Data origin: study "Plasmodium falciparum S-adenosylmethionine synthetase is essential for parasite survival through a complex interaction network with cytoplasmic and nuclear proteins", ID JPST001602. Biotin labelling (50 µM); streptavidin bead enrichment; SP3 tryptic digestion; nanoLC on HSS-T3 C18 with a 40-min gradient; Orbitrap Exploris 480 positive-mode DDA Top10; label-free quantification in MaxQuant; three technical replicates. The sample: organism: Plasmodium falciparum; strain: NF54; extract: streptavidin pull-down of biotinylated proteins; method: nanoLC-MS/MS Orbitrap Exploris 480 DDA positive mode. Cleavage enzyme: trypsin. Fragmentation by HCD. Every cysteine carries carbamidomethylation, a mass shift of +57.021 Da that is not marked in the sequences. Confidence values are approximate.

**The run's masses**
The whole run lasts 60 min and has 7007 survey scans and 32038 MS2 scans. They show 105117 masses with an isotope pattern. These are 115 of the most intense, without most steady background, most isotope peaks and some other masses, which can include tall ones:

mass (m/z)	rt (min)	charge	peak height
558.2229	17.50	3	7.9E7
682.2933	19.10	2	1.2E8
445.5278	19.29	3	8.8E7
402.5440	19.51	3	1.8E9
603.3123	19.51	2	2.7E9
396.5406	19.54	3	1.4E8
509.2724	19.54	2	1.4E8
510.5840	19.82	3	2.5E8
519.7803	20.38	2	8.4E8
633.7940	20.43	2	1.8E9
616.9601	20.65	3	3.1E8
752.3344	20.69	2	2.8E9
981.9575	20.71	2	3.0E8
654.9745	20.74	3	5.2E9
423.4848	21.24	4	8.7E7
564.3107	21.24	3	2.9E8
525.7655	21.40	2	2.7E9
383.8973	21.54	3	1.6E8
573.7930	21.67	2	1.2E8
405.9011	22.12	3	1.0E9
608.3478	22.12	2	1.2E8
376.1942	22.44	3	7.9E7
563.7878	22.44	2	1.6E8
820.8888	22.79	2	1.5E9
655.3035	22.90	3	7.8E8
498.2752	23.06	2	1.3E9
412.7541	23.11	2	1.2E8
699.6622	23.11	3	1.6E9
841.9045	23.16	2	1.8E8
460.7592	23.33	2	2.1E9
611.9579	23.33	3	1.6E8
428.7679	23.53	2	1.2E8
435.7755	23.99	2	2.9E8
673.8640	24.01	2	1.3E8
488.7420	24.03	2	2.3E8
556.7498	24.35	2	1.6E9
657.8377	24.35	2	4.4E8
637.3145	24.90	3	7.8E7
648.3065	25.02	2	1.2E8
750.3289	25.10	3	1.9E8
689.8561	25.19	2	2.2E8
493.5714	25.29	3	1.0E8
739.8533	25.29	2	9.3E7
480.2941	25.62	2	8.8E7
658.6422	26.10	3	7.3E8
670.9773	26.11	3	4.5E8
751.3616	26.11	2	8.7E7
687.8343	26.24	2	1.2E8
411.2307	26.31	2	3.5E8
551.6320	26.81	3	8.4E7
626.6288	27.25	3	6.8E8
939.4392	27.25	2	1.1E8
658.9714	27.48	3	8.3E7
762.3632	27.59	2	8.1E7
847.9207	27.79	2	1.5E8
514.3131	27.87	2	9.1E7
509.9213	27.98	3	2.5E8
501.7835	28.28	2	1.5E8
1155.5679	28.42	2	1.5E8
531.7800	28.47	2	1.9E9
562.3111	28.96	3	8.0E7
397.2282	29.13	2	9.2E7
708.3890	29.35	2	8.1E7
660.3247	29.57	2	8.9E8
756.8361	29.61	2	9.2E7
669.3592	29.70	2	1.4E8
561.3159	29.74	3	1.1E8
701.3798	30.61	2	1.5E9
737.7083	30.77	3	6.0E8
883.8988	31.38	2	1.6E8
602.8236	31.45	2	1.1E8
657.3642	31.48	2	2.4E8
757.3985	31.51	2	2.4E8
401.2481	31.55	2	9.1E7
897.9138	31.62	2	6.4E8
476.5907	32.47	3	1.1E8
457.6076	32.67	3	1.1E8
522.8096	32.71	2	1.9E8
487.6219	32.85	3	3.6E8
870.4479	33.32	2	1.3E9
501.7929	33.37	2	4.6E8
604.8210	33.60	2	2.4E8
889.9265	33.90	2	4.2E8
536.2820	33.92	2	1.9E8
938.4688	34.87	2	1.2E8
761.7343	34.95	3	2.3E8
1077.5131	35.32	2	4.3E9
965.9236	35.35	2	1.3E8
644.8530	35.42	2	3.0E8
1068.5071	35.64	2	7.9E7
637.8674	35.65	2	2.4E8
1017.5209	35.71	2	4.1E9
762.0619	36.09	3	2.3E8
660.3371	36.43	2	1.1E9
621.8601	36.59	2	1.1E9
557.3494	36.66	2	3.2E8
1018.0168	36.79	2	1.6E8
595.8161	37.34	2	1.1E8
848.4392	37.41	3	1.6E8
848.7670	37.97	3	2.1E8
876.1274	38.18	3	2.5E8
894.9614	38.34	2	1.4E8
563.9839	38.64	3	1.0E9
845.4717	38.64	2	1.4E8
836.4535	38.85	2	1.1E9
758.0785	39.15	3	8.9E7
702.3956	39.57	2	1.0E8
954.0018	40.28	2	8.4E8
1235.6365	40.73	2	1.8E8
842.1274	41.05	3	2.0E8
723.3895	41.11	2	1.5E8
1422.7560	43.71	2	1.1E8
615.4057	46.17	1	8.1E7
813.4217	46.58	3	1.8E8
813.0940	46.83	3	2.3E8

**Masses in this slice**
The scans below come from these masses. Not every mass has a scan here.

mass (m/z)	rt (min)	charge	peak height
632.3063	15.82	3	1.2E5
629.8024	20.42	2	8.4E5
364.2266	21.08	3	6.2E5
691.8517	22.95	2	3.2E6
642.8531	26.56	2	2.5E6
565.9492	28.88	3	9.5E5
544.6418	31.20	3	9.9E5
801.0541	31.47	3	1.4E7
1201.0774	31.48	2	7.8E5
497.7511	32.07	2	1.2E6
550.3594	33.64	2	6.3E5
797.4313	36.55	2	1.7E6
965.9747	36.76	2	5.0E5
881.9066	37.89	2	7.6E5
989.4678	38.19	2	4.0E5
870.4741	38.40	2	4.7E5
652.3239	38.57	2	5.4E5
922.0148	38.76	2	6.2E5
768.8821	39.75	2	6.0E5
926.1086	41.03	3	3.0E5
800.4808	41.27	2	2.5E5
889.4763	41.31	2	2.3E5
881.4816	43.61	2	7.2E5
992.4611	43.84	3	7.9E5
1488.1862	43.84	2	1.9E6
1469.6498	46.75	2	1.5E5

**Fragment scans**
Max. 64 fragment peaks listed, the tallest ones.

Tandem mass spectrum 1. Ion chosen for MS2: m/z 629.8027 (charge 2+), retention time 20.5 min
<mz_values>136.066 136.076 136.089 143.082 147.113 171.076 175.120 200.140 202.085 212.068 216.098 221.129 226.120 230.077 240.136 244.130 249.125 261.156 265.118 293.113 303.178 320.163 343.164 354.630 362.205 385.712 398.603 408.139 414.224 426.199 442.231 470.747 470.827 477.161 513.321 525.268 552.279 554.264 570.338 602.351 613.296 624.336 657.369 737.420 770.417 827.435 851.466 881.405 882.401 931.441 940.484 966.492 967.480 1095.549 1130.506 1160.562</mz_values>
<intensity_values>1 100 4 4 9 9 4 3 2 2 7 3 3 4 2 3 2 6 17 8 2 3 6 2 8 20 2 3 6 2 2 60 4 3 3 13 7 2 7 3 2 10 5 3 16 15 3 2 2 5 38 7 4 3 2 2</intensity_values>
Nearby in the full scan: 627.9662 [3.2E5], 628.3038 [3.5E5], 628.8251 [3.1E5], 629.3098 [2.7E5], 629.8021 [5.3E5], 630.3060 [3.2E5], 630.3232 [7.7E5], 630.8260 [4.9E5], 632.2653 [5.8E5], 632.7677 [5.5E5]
Candidate: YEDNIVYTNK
Certainty: 0.99
Annotation: y1 147.113, y2 261.156, y3 362.205, y4 525.268, y5 624.336, y6 737.420, y7 851.466, y8 966.492, b2 293.113, b3 408.139, y2-NH3 244.130, a2 265.118, internal TN 216.098, internal DN 230.077, internal DNI 343.164, internal DNIV 442.231, immonium Y 136.076

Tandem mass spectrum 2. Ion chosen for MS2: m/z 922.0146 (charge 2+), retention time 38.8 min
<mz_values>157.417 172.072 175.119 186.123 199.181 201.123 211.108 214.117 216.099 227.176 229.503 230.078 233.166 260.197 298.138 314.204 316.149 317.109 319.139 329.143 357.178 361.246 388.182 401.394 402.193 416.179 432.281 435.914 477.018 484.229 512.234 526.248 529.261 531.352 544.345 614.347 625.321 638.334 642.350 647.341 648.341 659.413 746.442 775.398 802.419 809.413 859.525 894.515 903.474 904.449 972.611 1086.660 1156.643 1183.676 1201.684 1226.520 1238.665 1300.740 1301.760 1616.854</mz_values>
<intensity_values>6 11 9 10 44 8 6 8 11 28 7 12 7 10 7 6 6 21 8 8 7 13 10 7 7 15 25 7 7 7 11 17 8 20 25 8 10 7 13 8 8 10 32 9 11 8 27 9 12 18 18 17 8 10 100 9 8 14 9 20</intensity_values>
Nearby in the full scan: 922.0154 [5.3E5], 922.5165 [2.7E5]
Candidate: LLSDNVN[Deamidated]NILSQVATLK
Certainty: 0.90
Next best: LLSDNVNN[Deamidated]ILSQVATLK, 0.05
Localization is not certain.
Annotation for the first candidate: y2 260.197, y3 361.246, y4 432.281, y5 531.352, y6 659.413, y7 746.442, y8 859.525, y9 972.611, y10 1086.660, y11 1201.684, y12 1300.740, y15 1616.854, b2 227.176, b3 314.204, b6 642.350, y11-H2O 1183.676, b5-NH3 526.248, b6-NH3 625.321, a2 199.181, internal NV-CO 186.123, internal LS 201.123, internal NV 214.117, internal SQ 216.099, internal DN 230.078, internal LSD-H2O 298.138, internal LSD 316.149, internal SDN 317.109, internal SDNV 416.179

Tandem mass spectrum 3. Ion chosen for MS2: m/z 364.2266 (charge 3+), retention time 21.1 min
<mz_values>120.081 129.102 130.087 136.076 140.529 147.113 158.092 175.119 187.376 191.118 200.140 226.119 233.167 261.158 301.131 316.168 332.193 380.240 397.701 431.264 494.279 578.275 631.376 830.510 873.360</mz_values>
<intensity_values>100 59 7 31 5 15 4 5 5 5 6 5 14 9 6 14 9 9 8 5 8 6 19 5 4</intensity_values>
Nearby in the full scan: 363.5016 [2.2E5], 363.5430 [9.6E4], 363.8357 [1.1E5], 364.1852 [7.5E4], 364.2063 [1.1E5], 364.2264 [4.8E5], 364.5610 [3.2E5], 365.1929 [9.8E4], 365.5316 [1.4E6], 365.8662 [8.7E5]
Candidate: FIAKSLVANK
Certainty: 0.99
Annotation: y1 147.113, y4 431.264, y6 631.376, b2 261.158, b3 332.193, b7++ 380.240, b8 830.510, y1-H2O 129.102, y1-NH3 130.087, a2 233.167, internal AK 200.140, immonium F 120.081

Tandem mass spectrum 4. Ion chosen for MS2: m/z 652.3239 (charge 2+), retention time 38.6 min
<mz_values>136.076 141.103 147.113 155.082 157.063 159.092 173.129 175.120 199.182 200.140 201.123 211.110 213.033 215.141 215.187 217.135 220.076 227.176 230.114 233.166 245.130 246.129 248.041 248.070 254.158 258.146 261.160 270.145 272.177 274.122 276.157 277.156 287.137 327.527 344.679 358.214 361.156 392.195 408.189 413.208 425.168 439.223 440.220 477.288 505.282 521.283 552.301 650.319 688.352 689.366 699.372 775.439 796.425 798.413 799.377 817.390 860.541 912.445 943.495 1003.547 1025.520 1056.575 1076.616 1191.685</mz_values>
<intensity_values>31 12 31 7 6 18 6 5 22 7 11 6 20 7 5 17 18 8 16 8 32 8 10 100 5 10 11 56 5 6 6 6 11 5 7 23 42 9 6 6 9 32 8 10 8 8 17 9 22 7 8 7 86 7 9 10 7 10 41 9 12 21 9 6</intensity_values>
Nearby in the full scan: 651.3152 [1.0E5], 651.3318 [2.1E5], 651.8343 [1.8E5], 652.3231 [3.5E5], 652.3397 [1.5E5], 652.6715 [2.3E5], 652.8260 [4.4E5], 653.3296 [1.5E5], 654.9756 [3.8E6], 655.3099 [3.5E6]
Candidate: SCLFPFIYEK
Certainty: 0.99
Annotation: y1 147.113, y2 276.157, y3 439.223, y4 552.301, y5 699.372, y6 796.425, y7 943.495, y8 1056.575, b2 248.070, b3 361.156, y2-H2O 258.146, a2 220.076, internal FP-CO 217.135, internal LF-CO 233.166, internal FP 245.130, internal CL-CO 246.129, internal LF 261.160, internal CL 274.122, internal IY 277.156, internal LFP 358.214, internal FPF 392.195, internal LFPF 505.282, internal PFIYE 650.319, immonium Y 136.076

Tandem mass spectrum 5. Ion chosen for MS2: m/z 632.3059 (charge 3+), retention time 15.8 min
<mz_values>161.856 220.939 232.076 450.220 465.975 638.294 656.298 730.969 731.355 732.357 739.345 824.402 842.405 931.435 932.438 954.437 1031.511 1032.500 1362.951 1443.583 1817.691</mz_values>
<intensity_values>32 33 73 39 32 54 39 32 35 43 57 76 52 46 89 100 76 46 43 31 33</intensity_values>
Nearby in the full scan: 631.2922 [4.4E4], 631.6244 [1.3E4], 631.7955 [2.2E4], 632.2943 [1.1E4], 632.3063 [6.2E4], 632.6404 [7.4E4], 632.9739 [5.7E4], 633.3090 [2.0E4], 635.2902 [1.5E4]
Candidate: SGHSVSTVSVSQTSTSSEK
Certainty: 0.90
Annotation: y4 450.220, y6 638.294, y7 739.345, y9 954.437, b7 656.298, b9 842.405, b9-H2O 824.402

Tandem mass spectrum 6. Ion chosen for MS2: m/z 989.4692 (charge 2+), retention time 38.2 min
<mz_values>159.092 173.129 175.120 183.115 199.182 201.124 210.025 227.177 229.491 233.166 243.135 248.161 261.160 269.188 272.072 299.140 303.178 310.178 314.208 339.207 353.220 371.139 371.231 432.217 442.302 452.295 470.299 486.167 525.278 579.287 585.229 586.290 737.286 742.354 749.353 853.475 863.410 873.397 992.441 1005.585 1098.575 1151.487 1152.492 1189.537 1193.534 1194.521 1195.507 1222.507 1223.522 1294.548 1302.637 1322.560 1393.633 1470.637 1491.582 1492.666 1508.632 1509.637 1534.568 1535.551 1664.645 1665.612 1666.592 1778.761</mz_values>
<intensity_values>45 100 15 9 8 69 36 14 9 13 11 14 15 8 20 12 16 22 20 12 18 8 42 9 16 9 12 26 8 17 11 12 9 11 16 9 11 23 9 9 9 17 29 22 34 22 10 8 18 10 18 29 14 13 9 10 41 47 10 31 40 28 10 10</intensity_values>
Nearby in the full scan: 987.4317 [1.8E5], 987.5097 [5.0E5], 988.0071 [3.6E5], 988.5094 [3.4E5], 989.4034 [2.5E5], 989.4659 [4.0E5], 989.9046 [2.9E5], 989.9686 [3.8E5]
Candidate: SILGVWESNENYFEYK
Certainty: 0.99
Annotation: y2 310.178, y4 586.290, y5 749.353, y7 992.441, y10 1322.560, y11 1508.632, b2 201.124, b3 314.208, b4 371.231, b5 470.299, b2-H2O 183.115, b4-H2O 353.220, a2 173.129, a5 442.302, internal IL-CO 199.182, internal IL 227.177, immonium W 159.092, y11 isotope 1509.637

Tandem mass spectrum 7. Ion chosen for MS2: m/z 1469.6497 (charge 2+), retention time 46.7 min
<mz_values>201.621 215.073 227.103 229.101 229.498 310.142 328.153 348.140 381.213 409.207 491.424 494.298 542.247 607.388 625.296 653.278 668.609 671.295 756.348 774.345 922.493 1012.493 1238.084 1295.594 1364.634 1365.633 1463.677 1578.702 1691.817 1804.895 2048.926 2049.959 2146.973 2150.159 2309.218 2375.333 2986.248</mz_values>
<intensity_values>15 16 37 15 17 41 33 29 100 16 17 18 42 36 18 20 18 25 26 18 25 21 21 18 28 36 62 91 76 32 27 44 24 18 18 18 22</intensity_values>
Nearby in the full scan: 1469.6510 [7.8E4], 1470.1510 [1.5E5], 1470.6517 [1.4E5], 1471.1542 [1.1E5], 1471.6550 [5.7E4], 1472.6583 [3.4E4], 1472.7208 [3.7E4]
Candidate: not identified

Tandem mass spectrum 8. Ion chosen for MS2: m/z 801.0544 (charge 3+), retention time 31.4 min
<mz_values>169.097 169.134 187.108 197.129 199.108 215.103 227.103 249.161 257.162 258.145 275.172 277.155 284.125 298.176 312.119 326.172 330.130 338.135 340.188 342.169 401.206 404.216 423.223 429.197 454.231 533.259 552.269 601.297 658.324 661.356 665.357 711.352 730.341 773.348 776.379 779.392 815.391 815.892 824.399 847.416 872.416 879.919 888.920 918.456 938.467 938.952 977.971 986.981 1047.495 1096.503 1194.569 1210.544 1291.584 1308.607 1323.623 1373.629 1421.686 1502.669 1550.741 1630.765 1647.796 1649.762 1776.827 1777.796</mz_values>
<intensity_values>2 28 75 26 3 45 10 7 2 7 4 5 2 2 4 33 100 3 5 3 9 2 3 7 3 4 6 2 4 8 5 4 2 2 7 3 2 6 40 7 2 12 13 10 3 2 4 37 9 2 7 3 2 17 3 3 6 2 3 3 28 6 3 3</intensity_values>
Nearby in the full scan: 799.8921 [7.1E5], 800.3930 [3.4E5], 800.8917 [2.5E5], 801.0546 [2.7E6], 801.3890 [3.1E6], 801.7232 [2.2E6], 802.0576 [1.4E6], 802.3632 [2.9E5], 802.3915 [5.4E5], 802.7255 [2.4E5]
Candidate: DVDVPVEPEINFEAADKEEQK
Certainty: 0.99
Annotation: y2 275.172, y3 404.216, y4 533.259, y5 661.356, y6 776.379, y7 847.416, y8 918.456, y9 1047.495, y10 1194.569, y11 1308.607, y12 1421.686, y12++ 711.352, y13 1550.741, y14 1647.796, y14++ 824.399, y15 1776.827, y15++ 888.920, y17++ 986.981, b2 215.103, b3 330.130, b4 429.197, y2-H2O 257.162, y2-NH3 258.145, y11-NH3 1291.584, y14-NH3 1630.765, y14-H2O++ 815.391, y14-NH3++ 815.892, y15-H2O++ 879.919, y17-H2O++ 977.971, b3-H2O 312.119, a2 187.108, a4 401.206, internal VP-CO 169.134, internal VP 197.129, internal EP-CO 199.108, internal EP 227.103, internal PVE 326.172, internal PEI 340.188, internal PVEP 423.223, internal PEIN 454.231, internal PVEPE 552.269, internal PEINF 601.297, internal PVEPEI 665.357, internal PEINFE 730.341

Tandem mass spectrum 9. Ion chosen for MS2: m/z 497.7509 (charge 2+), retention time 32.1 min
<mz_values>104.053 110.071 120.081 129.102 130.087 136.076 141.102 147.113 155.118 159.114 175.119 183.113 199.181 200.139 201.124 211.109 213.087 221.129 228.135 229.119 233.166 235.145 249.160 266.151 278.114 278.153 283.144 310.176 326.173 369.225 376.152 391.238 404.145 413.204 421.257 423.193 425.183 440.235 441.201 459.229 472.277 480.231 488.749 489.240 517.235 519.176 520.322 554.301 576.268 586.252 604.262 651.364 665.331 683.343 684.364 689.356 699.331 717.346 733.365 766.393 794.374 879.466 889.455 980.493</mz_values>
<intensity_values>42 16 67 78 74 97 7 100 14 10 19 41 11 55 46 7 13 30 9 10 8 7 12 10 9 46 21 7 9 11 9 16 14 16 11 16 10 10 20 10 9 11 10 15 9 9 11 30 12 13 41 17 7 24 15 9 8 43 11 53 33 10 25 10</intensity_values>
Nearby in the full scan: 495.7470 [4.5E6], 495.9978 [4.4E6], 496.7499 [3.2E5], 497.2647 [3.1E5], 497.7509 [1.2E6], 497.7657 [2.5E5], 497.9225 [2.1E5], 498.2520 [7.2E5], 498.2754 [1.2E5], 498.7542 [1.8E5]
Candidate: DLT[Dehydrated]EYLMK
Certainty: 0.85
Annotation: y1 147.113, y2 278.153, y3 391.238, y4 554.301, y5 683.343, y7 879.466, y7++ 440.235, b2 229.119, b4 441.201, b5 604.262, b6 717.346, y1-H2O 129.102, y1-NH3 130.087, y5-H2O 665.331, b2-H2O 211.109, b4-H2O 423.193, b5-H2O 586.252, b6-H2O 699.331, a2 201.124, a4 413.204, a5 576.268, a6 689.356, parent-H2O++ 488.749, parent-NH3++ 489.240, internal T[Dehydrated]E 213.087, internal LT[Dehydrated]E 326.173, internal T[Dehydrated]EY 376.152, immonium M 104.053, immonium Y 136.076

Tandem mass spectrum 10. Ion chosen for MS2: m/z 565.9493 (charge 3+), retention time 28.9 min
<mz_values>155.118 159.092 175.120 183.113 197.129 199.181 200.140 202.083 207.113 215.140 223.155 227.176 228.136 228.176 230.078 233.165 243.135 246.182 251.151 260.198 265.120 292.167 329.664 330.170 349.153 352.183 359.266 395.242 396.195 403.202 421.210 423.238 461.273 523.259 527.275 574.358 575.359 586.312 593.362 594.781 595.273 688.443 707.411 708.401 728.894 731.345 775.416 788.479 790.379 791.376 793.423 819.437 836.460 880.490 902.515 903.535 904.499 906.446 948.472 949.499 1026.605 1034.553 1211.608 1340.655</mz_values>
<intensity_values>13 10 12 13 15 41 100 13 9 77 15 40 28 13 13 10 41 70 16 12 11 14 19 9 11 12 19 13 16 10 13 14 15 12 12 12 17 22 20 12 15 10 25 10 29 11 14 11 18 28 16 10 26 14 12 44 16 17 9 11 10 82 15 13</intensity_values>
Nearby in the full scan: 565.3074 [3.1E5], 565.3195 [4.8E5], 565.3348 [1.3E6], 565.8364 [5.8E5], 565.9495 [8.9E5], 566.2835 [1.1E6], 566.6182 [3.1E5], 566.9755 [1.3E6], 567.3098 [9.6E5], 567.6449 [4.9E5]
Candidate: YKEYFEENSFIVK
Certainty: 0.99
Annotation: y2 246.182, y3 359.266, y5 593.362, y6 707.411, y7 836.460, b2 292.167, b3 421.210, b5 731.345, y5-H2O 575.359, y8-NH3 948.472, b3-H2O 403.202

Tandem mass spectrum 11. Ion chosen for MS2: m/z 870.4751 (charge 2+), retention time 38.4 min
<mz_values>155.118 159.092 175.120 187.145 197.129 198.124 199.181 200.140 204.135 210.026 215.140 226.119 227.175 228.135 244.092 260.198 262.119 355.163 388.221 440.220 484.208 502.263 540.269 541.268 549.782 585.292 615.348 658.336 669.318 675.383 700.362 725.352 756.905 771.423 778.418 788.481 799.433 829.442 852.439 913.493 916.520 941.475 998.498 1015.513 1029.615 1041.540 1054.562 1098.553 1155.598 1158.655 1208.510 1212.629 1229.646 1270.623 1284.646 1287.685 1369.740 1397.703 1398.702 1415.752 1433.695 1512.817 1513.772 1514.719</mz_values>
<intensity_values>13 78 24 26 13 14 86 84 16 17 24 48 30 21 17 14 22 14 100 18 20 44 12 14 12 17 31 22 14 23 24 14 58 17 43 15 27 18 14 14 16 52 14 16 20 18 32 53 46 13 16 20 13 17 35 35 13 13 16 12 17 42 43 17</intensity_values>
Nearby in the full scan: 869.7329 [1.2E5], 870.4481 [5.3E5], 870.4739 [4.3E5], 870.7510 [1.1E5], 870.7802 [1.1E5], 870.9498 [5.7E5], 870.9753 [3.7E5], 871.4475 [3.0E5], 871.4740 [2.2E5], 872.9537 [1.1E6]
Candidate: NIPQEELQITQWIK
Certainty: 0.99
Annotation: y2 260.198, y5 675.383, y6 788.481, y7 916.520, y8 1029.615, y9 1158.655, y10 1287.685, y11 1415.752, y12 1512.817, y12++ 756.905, b2 228.135, y11-NH3 1398.702, a2 200.140, internal PQE 355.163, internal PQEE 484.208, internal PQEELQ 725.352, immonium W 159.092
Another precursor seems to contribute: LLDNETLYYLNPSGK, 2+, precursor 870.45. Ions: y2 204.135, b2 227.175, y4 388.221, y5 502.263, b5 585.292, y6 615.348, y8 941.475, y9 1054.562, y11 1284.646

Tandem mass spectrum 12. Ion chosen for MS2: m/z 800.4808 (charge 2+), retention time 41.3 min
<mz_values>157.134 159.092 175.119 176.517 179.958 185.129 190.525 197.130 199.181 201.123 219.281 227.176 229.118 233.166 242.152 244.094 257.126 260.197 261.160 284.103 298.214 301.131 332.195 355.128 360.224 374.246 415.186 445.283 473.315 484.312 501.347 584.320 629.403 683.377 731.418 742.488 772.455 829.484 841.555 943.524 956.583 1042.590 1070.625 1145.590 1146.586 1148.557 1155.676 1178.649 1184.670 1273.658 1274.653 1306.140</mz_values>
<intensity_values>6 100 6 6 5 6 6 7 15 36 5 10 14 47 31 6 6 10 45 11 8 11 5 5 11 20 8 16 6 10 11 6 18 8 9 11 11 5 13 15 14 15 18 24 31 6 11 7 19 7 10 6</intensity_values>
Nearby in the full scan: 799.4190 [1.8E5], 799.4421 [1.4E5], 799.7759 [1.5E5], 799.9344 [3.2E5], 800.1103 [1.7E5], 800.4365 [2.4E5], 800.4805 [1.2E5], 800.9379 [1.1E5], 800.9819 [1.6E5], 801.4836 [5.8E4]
Candidate: FILAIVNNELIVNK
Certainty: 0.98
Annotation: y3 360.224, y4 473.315, y7 829.484, y8 943.524, y9 1042.590, y10 1155.676, b2 261.160, b3 374.246, b4 445.283, a2 233.166, internal ILA 298.214

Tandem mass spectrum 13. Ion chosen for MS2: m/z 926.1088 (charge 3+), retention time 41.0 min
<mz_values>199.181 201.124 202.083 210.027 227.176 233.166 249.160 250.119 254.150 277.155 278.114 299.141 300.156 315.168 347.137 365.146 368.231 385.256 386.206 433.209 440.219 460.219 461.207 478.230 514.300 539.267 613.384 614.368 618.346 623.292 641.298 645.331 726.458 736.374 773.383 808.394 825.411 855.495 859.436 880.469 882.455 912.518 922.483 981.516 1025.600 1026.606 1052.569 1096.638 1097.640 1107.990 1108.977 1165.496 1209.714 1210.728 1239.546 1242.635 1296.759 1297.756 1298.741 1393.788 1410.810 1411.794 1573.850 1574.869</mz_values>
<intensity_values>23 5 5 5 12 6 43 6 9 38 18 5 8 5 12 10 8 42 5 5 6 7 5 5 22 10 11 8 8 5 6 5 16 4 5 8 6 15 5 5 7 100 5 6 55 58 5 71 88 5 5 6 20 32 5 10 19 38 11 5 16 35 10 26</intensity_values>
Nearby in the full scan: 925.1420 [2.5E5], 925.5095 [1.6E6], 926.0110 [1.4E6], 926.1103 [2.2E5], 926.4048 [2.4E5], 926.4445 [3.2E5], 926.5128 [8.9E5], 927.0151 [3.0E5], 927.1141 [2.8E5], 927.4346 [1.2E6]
Candidate: LLYDEYDYTMNIFNTYVVEDKK
Certainty: 0.60
Annotation: y5 618.346, y7 880.469, y8 981.516, y10 1242.635, b2 227.176, a2 199.181
Another precursor seems to contribute: LYYNSLALGELVEPIR, 2+, precursor 925.51. Ions: b2 277.155, y3 385.256, b3 440.219, y4 514.300, b7 825.411, y7 855.495, y8 912.518, y9 1025.600, y10 1096.638, y11 1209.714, y12 1296.759, y14 1573.850

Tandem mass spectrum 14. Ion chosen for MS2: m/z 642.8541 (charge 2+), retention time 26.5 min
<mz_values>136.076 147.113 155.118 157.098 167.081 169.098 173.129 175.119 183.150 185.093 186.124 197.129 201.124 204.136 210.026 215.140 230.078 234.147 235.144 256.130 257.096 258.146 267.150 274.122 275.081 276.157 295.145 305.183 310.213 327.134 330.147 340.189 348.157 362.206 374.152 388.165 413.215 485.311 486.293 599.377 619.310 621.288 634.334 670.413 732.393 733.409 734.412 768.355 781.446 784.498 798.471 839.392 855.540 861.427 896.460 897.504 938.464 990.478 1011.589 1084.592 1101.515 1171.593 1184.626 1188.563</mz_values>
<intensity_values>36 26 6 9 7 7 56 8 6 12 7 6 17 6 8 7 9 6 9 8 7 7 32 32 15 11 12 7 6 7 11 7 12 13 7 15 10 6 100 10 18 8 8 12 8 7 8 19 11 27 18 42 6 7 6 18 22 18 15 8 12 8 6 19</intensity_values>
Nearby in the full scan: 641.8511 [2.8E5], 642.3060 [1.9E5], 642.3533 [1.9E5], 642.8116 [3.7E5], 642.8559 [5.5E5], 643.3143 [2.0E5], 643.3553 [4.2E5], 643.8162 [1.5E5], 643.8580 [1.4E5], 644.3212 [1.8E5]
Candidate: ICNVQAIPLEK
Certainty: 0.99
Annotation: y1 147.113, y2 276.157, y4 486.293, y5 599.377, y6 670.413, y7 798.471, y9 1011.589, b2 274.122, b3 388.165, b8 896.460, y2-H2O 258.146, y7-NH3 781.446, parent-NH3++ 634.334, internal PLE 340.189, internal CNV 374.152, internal NVQA 413.215

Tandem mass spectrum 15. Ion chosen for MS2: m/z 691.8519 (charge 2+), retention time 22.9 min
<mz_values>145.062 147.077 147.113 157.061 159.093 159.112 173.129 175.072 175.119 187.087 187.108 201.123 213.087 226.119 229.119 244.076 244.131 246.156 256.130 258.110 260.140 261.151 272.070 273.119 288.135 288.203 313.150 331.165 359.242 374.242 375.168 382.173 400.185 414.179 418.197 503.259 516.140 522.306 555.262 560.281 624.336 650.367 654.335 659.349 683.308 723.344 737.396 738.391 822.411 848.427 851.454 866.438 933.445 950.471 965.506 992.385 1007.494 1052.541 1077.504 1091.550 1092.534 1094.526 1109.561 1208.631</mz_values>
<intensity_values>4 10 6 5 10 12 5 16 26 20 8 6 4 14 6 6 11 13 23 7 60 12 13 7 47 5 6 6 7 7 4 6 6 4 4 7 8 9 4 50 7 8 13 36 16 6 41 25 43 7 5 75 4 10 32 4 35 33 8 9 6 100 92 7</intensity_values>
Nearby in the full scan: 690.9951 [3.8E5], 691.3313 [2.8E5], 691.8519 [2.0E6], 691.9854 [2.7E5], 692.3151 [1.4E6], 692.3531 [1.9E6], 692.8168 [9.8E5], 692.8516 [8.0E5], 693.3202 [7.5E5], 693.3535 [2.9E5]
Candidate: SSVGSVESQYAIR
Certainty: 0.99
Annotation: y1 175.119, y2 288.203, y3 359.242, y4 522.306, y5 650.367, y6 737.396, y7 866.438, y8 965.506, y9 1052.541, y10 1109.561, y11 1208.631, b2 175.072, b4 331.165, b5 418.197, y7-H2O 848.427, y10-H2O 1091.550, y10-NH3 1092.534, b2-H2O 157.061, b3-H2O 256.130, b4-H2O 313.150, b5-H2O 400.185, a2 147.077, internal SVG-H2O 226.119, internal SVG 244.131

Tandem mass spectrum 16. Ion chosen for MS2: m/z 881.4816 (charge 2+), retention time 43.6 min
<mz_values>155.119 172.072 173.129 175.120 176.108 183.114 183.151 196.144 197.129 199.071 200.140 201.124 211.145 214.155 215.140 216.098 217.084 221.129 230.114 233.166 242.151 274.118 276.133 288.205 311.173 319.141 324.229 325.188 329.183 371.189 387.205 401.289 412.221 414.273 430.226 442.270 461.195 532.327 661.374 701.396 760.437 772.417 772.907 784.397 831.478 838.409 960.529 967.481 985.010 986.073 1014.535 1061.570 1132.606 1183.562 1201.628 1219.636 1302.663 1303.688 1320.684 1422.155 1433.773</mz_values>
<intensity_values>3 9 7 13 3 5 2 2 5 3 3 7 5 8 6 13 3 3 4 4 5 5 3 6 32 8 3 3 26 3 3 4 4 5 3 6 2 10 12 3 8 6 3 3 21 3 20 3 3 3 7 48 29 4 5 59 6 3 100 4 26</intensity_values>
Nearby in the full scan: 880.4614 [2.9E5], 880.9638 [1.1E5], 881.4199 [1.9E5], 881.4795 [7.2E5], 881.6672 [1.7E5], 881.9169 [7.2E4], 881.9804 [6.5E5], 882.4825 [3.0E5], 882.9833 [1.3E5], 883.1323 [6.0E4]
Candidate: LSQITSATEAVEMILR
Certainty: 0.99
Annotation: y1 175.120, y2 288.205, y3 401.289, y4 532.327, y5 661.374, y6 760.437, y7 831.478, y8 960.529, y9 1061.570, y10 1132.606, y11 1219.636, y12 1320.684, y13 1433.773, b2 201.124, b3 329.183, b4 442.270, y11-H2O 1201.628, y12-H2O 1302.663, y14-H2O++ 772.417, y14-NH3++ 772.907, b2-H2O 183.114, b3-H2O 311.173, a2 173.129, a4 414.273, internal IT-H2O 197.129, internal QI-CO 214.155, internal IT 215.140, internal SQ 216.098, internal QI 242.151

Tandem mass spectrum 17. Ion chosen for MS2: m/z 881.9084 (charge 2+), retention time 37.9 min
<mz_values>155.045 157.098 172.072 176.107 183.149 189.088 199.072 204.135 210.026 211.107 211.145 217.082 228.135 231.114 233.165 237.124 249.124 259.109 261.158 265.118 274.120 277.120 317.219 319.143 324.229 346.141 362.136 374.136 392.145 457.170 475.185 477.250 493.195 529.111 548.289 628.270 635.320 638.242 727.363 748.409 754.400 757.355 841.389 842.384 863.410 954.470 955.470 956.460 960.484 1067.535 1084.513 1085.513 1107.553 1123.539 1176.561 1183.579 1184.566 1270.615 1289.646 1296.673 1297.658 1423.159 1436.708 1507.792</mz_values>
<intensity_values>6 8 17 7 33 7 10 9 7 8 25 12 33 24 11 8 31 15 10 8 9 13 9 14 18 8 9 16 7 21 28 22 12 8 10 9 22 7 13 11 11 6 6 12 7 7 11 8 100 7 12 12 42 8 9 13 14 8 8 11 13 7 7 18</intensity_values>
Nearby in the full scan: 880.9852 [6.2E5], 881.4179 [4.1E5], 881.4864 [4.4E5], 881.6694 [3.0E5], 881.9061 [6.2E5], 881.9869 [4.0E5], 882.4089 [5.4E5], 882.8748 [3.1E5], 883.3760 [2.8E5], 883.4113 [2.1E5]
Candidate: EFDTYFPDISACLGK
Certainty: 0.99
Annotation: y2 204.135, y3 317.219, y4 477.250, y5 548.289, y6 635.320, y7 748.409, y9 960.484, y10 1107.553, y11 1270.615, b2 277.120, b3 392.145, b4 493.195, b2-H2O 259.109, b3-H2O 374.136, b4-H2O 475.185, b5-H2O 638.242, a2 249.124

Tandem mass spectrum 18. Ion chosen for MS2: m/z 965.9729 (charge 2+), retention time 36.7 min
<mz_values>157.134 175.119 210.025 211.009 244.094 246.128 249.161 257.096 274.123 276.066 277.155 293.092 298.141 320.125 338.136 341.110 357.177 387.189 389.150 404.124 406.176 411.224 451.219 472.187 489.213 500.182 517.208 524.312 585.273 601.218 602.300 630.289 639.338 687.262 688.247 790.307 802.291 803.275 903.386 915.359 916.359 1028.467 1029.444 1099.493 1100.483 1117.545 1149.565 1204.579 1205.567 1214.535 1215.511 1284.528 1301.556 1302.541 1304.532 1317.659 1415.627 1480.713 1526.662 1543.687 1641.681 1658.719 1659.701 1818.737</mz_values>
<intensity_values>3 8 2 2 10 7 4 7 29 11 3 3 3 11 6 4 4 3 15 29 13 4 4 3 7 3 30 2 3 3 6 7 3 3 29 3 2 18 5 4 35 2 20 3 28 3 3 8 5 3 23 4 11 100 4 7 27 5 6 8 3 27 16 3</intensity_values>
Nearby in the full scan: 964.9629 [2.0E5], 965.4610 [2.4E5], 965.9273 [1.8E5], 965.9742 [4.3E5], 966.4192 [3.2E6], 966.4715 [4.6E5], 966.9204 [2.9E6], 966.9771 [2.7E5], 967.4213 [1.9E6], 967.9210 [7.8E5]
Candidate: SSYLYLSDSYIDITYK
Certainty: 0.90
Annotation: y3 411.224, y4 524.312, y5 639.338, y9 1117.545, y10 1204.579, y11 1317.659, y12 1480.713, b3 338.136, b4 451.219, b3-H2O 320.125

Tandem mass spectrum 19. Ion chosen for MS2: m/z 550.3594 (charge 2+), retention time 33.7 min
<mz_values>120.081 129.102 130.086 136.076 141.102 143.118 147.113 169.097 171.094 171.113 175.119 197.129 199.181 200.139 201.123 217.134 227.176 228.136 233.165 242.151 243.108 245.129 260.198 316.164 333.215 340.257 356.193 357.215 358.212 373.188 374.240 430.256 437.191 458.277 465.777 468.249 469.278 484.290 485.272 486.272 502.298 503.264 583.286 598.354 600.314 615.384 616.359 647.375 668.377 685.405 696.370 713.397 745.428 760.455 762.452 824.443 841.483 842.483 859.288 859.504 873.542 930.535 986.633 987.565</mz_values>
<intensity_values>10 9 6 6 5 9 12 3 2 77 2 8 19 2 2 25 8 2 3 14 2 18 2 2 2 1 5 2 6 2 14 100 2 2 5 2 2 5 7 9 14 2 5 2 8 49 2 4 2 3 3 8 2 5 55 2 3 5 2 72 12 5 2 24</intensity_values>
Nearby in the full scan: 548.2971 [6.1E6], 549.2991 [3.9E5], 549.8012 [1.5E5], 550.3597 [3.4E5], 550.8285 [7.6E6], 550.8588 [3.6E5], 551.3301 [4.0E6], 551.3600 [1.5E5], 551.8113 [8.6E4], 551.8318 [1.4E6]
Candidate: IILINSISVK
Certainty: 0.90
Annotation: y1 147.113, y3 333.215, y6 647.375, y7 760.455, y8 873.542, y9 986.633, b2 227.176, b3 340.257, y1-H2O 129.102, y1-NH3 130.086, a2 199.181
Another precursor seems to contribute: LGAPFLQNLK, 2+, precursor 550.83. Ions: b2 171.113, b3 242.151, y2 260.198, y3 374.240, b5 486.272, y4 502.298, y5 615.384, y6 762.452, y7 859.504, y9 987.565

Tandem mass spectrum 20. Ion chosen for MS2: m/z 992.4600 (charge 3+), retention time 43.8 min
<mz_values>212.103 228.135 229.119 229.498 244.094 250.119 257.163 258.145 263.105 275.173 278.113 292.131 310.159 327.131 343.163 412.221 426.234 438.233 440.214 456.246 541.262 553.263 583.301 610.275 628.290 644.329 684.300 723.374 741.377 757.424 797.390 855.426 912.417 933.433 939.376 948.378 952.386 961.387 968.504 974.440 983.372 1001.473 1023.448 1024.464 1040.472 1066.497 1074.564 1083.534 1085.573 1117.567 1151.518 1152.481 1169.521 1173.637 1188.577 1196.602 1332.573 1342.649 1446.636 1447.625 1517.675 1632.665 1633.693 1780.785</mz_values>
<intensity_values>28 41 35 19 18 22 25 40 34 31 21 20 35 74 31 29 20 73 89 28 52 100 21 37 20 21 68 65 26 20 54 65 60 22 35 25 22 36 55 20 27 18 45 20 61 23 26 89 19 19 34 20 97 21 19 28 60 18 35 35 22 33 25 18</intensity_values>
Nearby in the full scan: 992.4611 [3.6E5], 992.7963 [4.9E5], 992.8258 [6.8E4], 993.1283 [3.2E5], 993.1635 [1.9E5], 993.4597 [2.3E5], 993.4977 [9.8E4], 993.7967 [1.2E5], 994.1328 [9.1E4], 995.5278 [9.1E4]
Candidate: DPNITSINLDLFDANYEQDLMDYQK
Certainty: 0.99
Annotation: y2 275.173, y3 438.233, y4 553.263, y5 684.300, y6 797.390, y7 912.417, y8 1040.472, y9 1169.521, y10 1332.573, y11 1446.636, y12 1517.675, y13 1632.665, b3 327.131, b4 440.214, b5 541.262, b6 628.290, b7 741.377, b8 855.426, b9 968.504, b10 1083.534, b11 1196.602, y2-H2O 257.163, y2-NH3 258.145, y8-NH3 1023.448, y9-H2O 1151.518, y9-NH3 1152.481, b6-H2O 610.275, b7-H2O 723.374, b10-NH3 1066.497, a4 412.221, internal PN 212.103, internal NI 228.135, internal LD 229.119, internal QD 244.094, internal NY-CO 250.119, internal FD 263.105, internal NY 278.113, internal YQ 292.131, internal NLD 343.163, internal PNIT 426.234, internal INLD 456.246

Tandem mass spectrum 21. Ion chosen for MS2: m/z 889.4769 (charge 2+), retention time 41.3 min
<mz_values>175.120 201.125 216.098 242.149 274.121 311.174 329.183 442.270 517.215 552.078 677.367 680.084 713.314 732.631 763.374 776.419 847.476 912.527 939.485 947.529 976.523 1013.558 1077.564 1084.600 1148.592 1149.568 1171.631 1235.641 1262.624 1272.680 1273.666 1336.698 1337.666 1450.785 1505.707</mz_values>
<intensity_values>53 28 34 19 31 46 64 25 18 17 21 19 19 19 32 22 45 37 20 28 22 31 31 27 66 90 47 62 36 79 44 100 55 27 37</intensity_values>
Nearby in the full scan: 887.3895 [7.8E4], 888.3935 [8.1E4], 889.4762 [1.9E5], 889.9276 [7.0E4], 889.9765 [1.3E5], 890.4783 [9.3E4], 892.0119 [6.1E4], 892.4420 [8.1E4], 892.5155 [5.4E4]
Relative to scan 16, this peptide measures about 15.99 Da heavier. Shared peaks include that scan's b2, b3, b4 and y1. Shifted by that mass: that scan's y5 to 677.367, y7 to 847.476, y8 to 976.523, y9 to 1077.564, y10 to 1148.592.
Candidate: LSQITSATEAVEM[Oxidation]ILR
Certainty: 0.99
Annotation: y1 175.120, y5 677.367, y7 847.476, y8 976.523, y9 1077.564, y10 1148.592, y11 1235.641, y12 1336.698, b2 201.125, b3 329.183, b4 442.270, y10-CH4SO 1084.600, y11-CH4SO 1171.631, y12-CH4SO 1272.680, b3-H2O 311.174, internal SQ 216.098, internal QI 242.149

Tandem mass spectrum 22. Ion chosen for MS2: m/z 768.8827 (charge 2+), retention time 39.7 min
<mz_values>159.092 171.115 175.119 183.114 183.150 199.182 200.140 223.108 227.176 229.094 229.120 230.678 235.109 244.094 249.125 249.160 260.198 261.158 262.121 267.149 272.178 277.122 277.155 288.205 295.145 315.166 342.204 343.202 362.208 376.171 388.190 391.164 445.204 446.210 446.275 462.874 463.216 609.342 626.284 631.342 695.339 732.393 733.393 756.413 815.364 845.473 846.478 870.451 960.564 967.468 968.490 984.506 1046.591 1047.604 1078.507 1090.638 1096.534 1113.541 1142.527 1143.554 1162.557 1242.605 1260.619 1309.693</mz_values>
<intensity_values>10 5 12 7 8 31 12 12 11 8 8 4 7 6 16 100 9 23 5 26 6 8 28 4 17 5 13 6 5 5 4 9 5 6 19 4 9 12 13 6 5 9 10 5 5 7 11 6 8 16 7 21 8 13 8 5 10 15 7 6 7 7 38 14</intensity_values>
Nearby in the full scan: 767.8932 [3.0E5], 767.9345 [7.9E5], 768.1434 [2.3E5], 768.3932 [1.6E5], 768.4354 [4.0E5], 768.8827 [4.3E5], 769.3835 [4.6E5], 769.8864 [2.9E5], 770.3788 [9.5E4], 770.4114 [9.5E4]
Candidate: YIFENNFYWLK
Certainty: 0.99
Annotation: y2 260.198, y3 446.275, y4 609.342, y5 756.413, y6 870.451, y7 984.506, y8 1113.541, y9 1260.619, b2 277.155, y7-NH3 967.468, y9-H2O 1242.605, a2 249.160, internal FEN 391.164, immonium W 159.092
Another precursor seems to contribute: LLDFSLLTNQEIK, 2+, precursor 767.43. Ions: b2 227.176, b3 342.204, y5 631.342, y6 732.393, y7 845.473

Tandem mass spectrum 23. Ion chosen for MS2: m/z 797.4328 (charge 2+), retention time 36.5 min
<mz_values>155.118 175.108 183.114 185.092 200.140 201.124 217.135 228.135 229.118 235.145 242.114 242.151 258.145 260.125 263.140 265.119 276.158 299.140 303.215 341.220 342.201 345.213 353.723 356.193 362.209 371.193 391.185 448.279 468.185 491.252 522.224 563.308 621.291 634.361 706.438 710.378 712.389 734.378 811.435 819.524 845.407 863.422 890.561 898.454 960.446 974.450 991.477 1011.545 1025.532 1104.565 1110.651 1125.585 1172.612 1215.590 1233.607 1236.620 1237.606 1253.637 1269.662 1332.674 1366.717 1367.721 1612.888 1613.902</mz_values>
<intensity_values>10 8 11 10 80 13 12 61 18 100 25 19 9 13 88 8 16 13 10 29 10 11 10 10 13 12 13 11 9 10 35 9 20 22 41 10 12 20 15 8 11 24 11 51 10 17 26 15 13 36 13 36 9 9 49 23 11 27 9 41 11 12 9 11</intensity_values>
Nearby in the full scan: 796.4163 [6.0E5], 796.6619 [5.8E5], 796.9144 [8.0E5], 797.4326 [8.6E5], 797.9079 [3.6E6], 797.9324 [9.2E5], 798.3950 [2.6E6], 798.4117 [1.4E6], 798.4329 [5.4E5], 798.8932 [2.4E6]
Candidate: NLIQNISTFDSTLK
Certainty: 0.99
Annotation: y4 448.279, y5 563.308, y6 710.378, y7 811.435, y8 898.454, y9 1011.545, y10 1125.585, y11 1253.637, y12 1366.717, b2 228.135, b3 341.220, b11 1233.607, y11-NH3 1236.620, b11-H2O 1215.590, a2 200.140, internal IQN 356.193, y12 isotope 1367.721
Another precursor seems to contribute: VYVELQELVMDEK, 2+, precursor 797.91. Ions: b2 263.140, y2 276.158, b3 362.209, y3 391.185, b4 491.252, y4 522.224, y5 621.291, y6 734.378, y7 863.422, y8 991.477, y9 1104.565, y11 1332.674

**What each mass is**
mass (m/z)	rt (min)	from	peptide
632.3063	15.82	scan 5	SGHSVSTVSVSQTSTSSEK
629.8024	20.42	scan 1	YEDNIVYTNK
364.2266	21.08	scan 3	FIAKSLVANK
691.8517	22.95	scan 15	SSVGSVESQYAIR
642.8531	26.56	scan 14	ICNVQAIPLEK
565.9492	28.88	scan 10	YKEYFEENSFIVK
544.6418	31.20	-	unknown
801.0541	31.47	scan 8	DVDVPVEPEINFEAADKEEQK
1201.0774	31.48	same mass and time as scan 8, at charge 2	DVDVPVEPEINFEAADKEEQK
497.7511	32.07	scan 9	DLT[Dehydrated]EYLMK
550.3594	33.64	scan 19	IILINSISVK
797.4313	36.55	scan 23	NLIQNISTFDSTLK
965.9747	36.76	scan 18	SSYLYLSDSYIDITYK
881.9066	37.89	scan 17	EFDTYFPDISACLGK
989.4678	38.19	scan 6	SILGVWESNENYFEYK
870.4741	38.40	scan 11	NIPQEELQITQWIK
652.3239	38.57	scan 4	SCLFPFIYEK
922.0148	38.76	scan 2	LLSDNVN[Deamidated]NILSQVATLK (site uncertain)
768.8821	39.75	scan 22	YIFENNFYWLK
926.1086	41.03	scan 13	LLYDEYDYTMNIFNTYVVEDKK (uncertain)
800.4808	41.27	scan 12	FILAIVNNELIVNK
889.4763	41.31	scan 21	LSQITSATEAVEM[Oxidation]ILR
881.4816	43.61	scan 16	LSQITSATEAVEMILR
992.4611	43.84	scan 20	DPNITSINLDLFDANYEQDLMDYQK
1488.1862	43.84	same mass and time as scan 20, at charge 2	DPNITSINLDLFDANYEQDLMDYQK
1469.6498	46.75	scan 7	unknown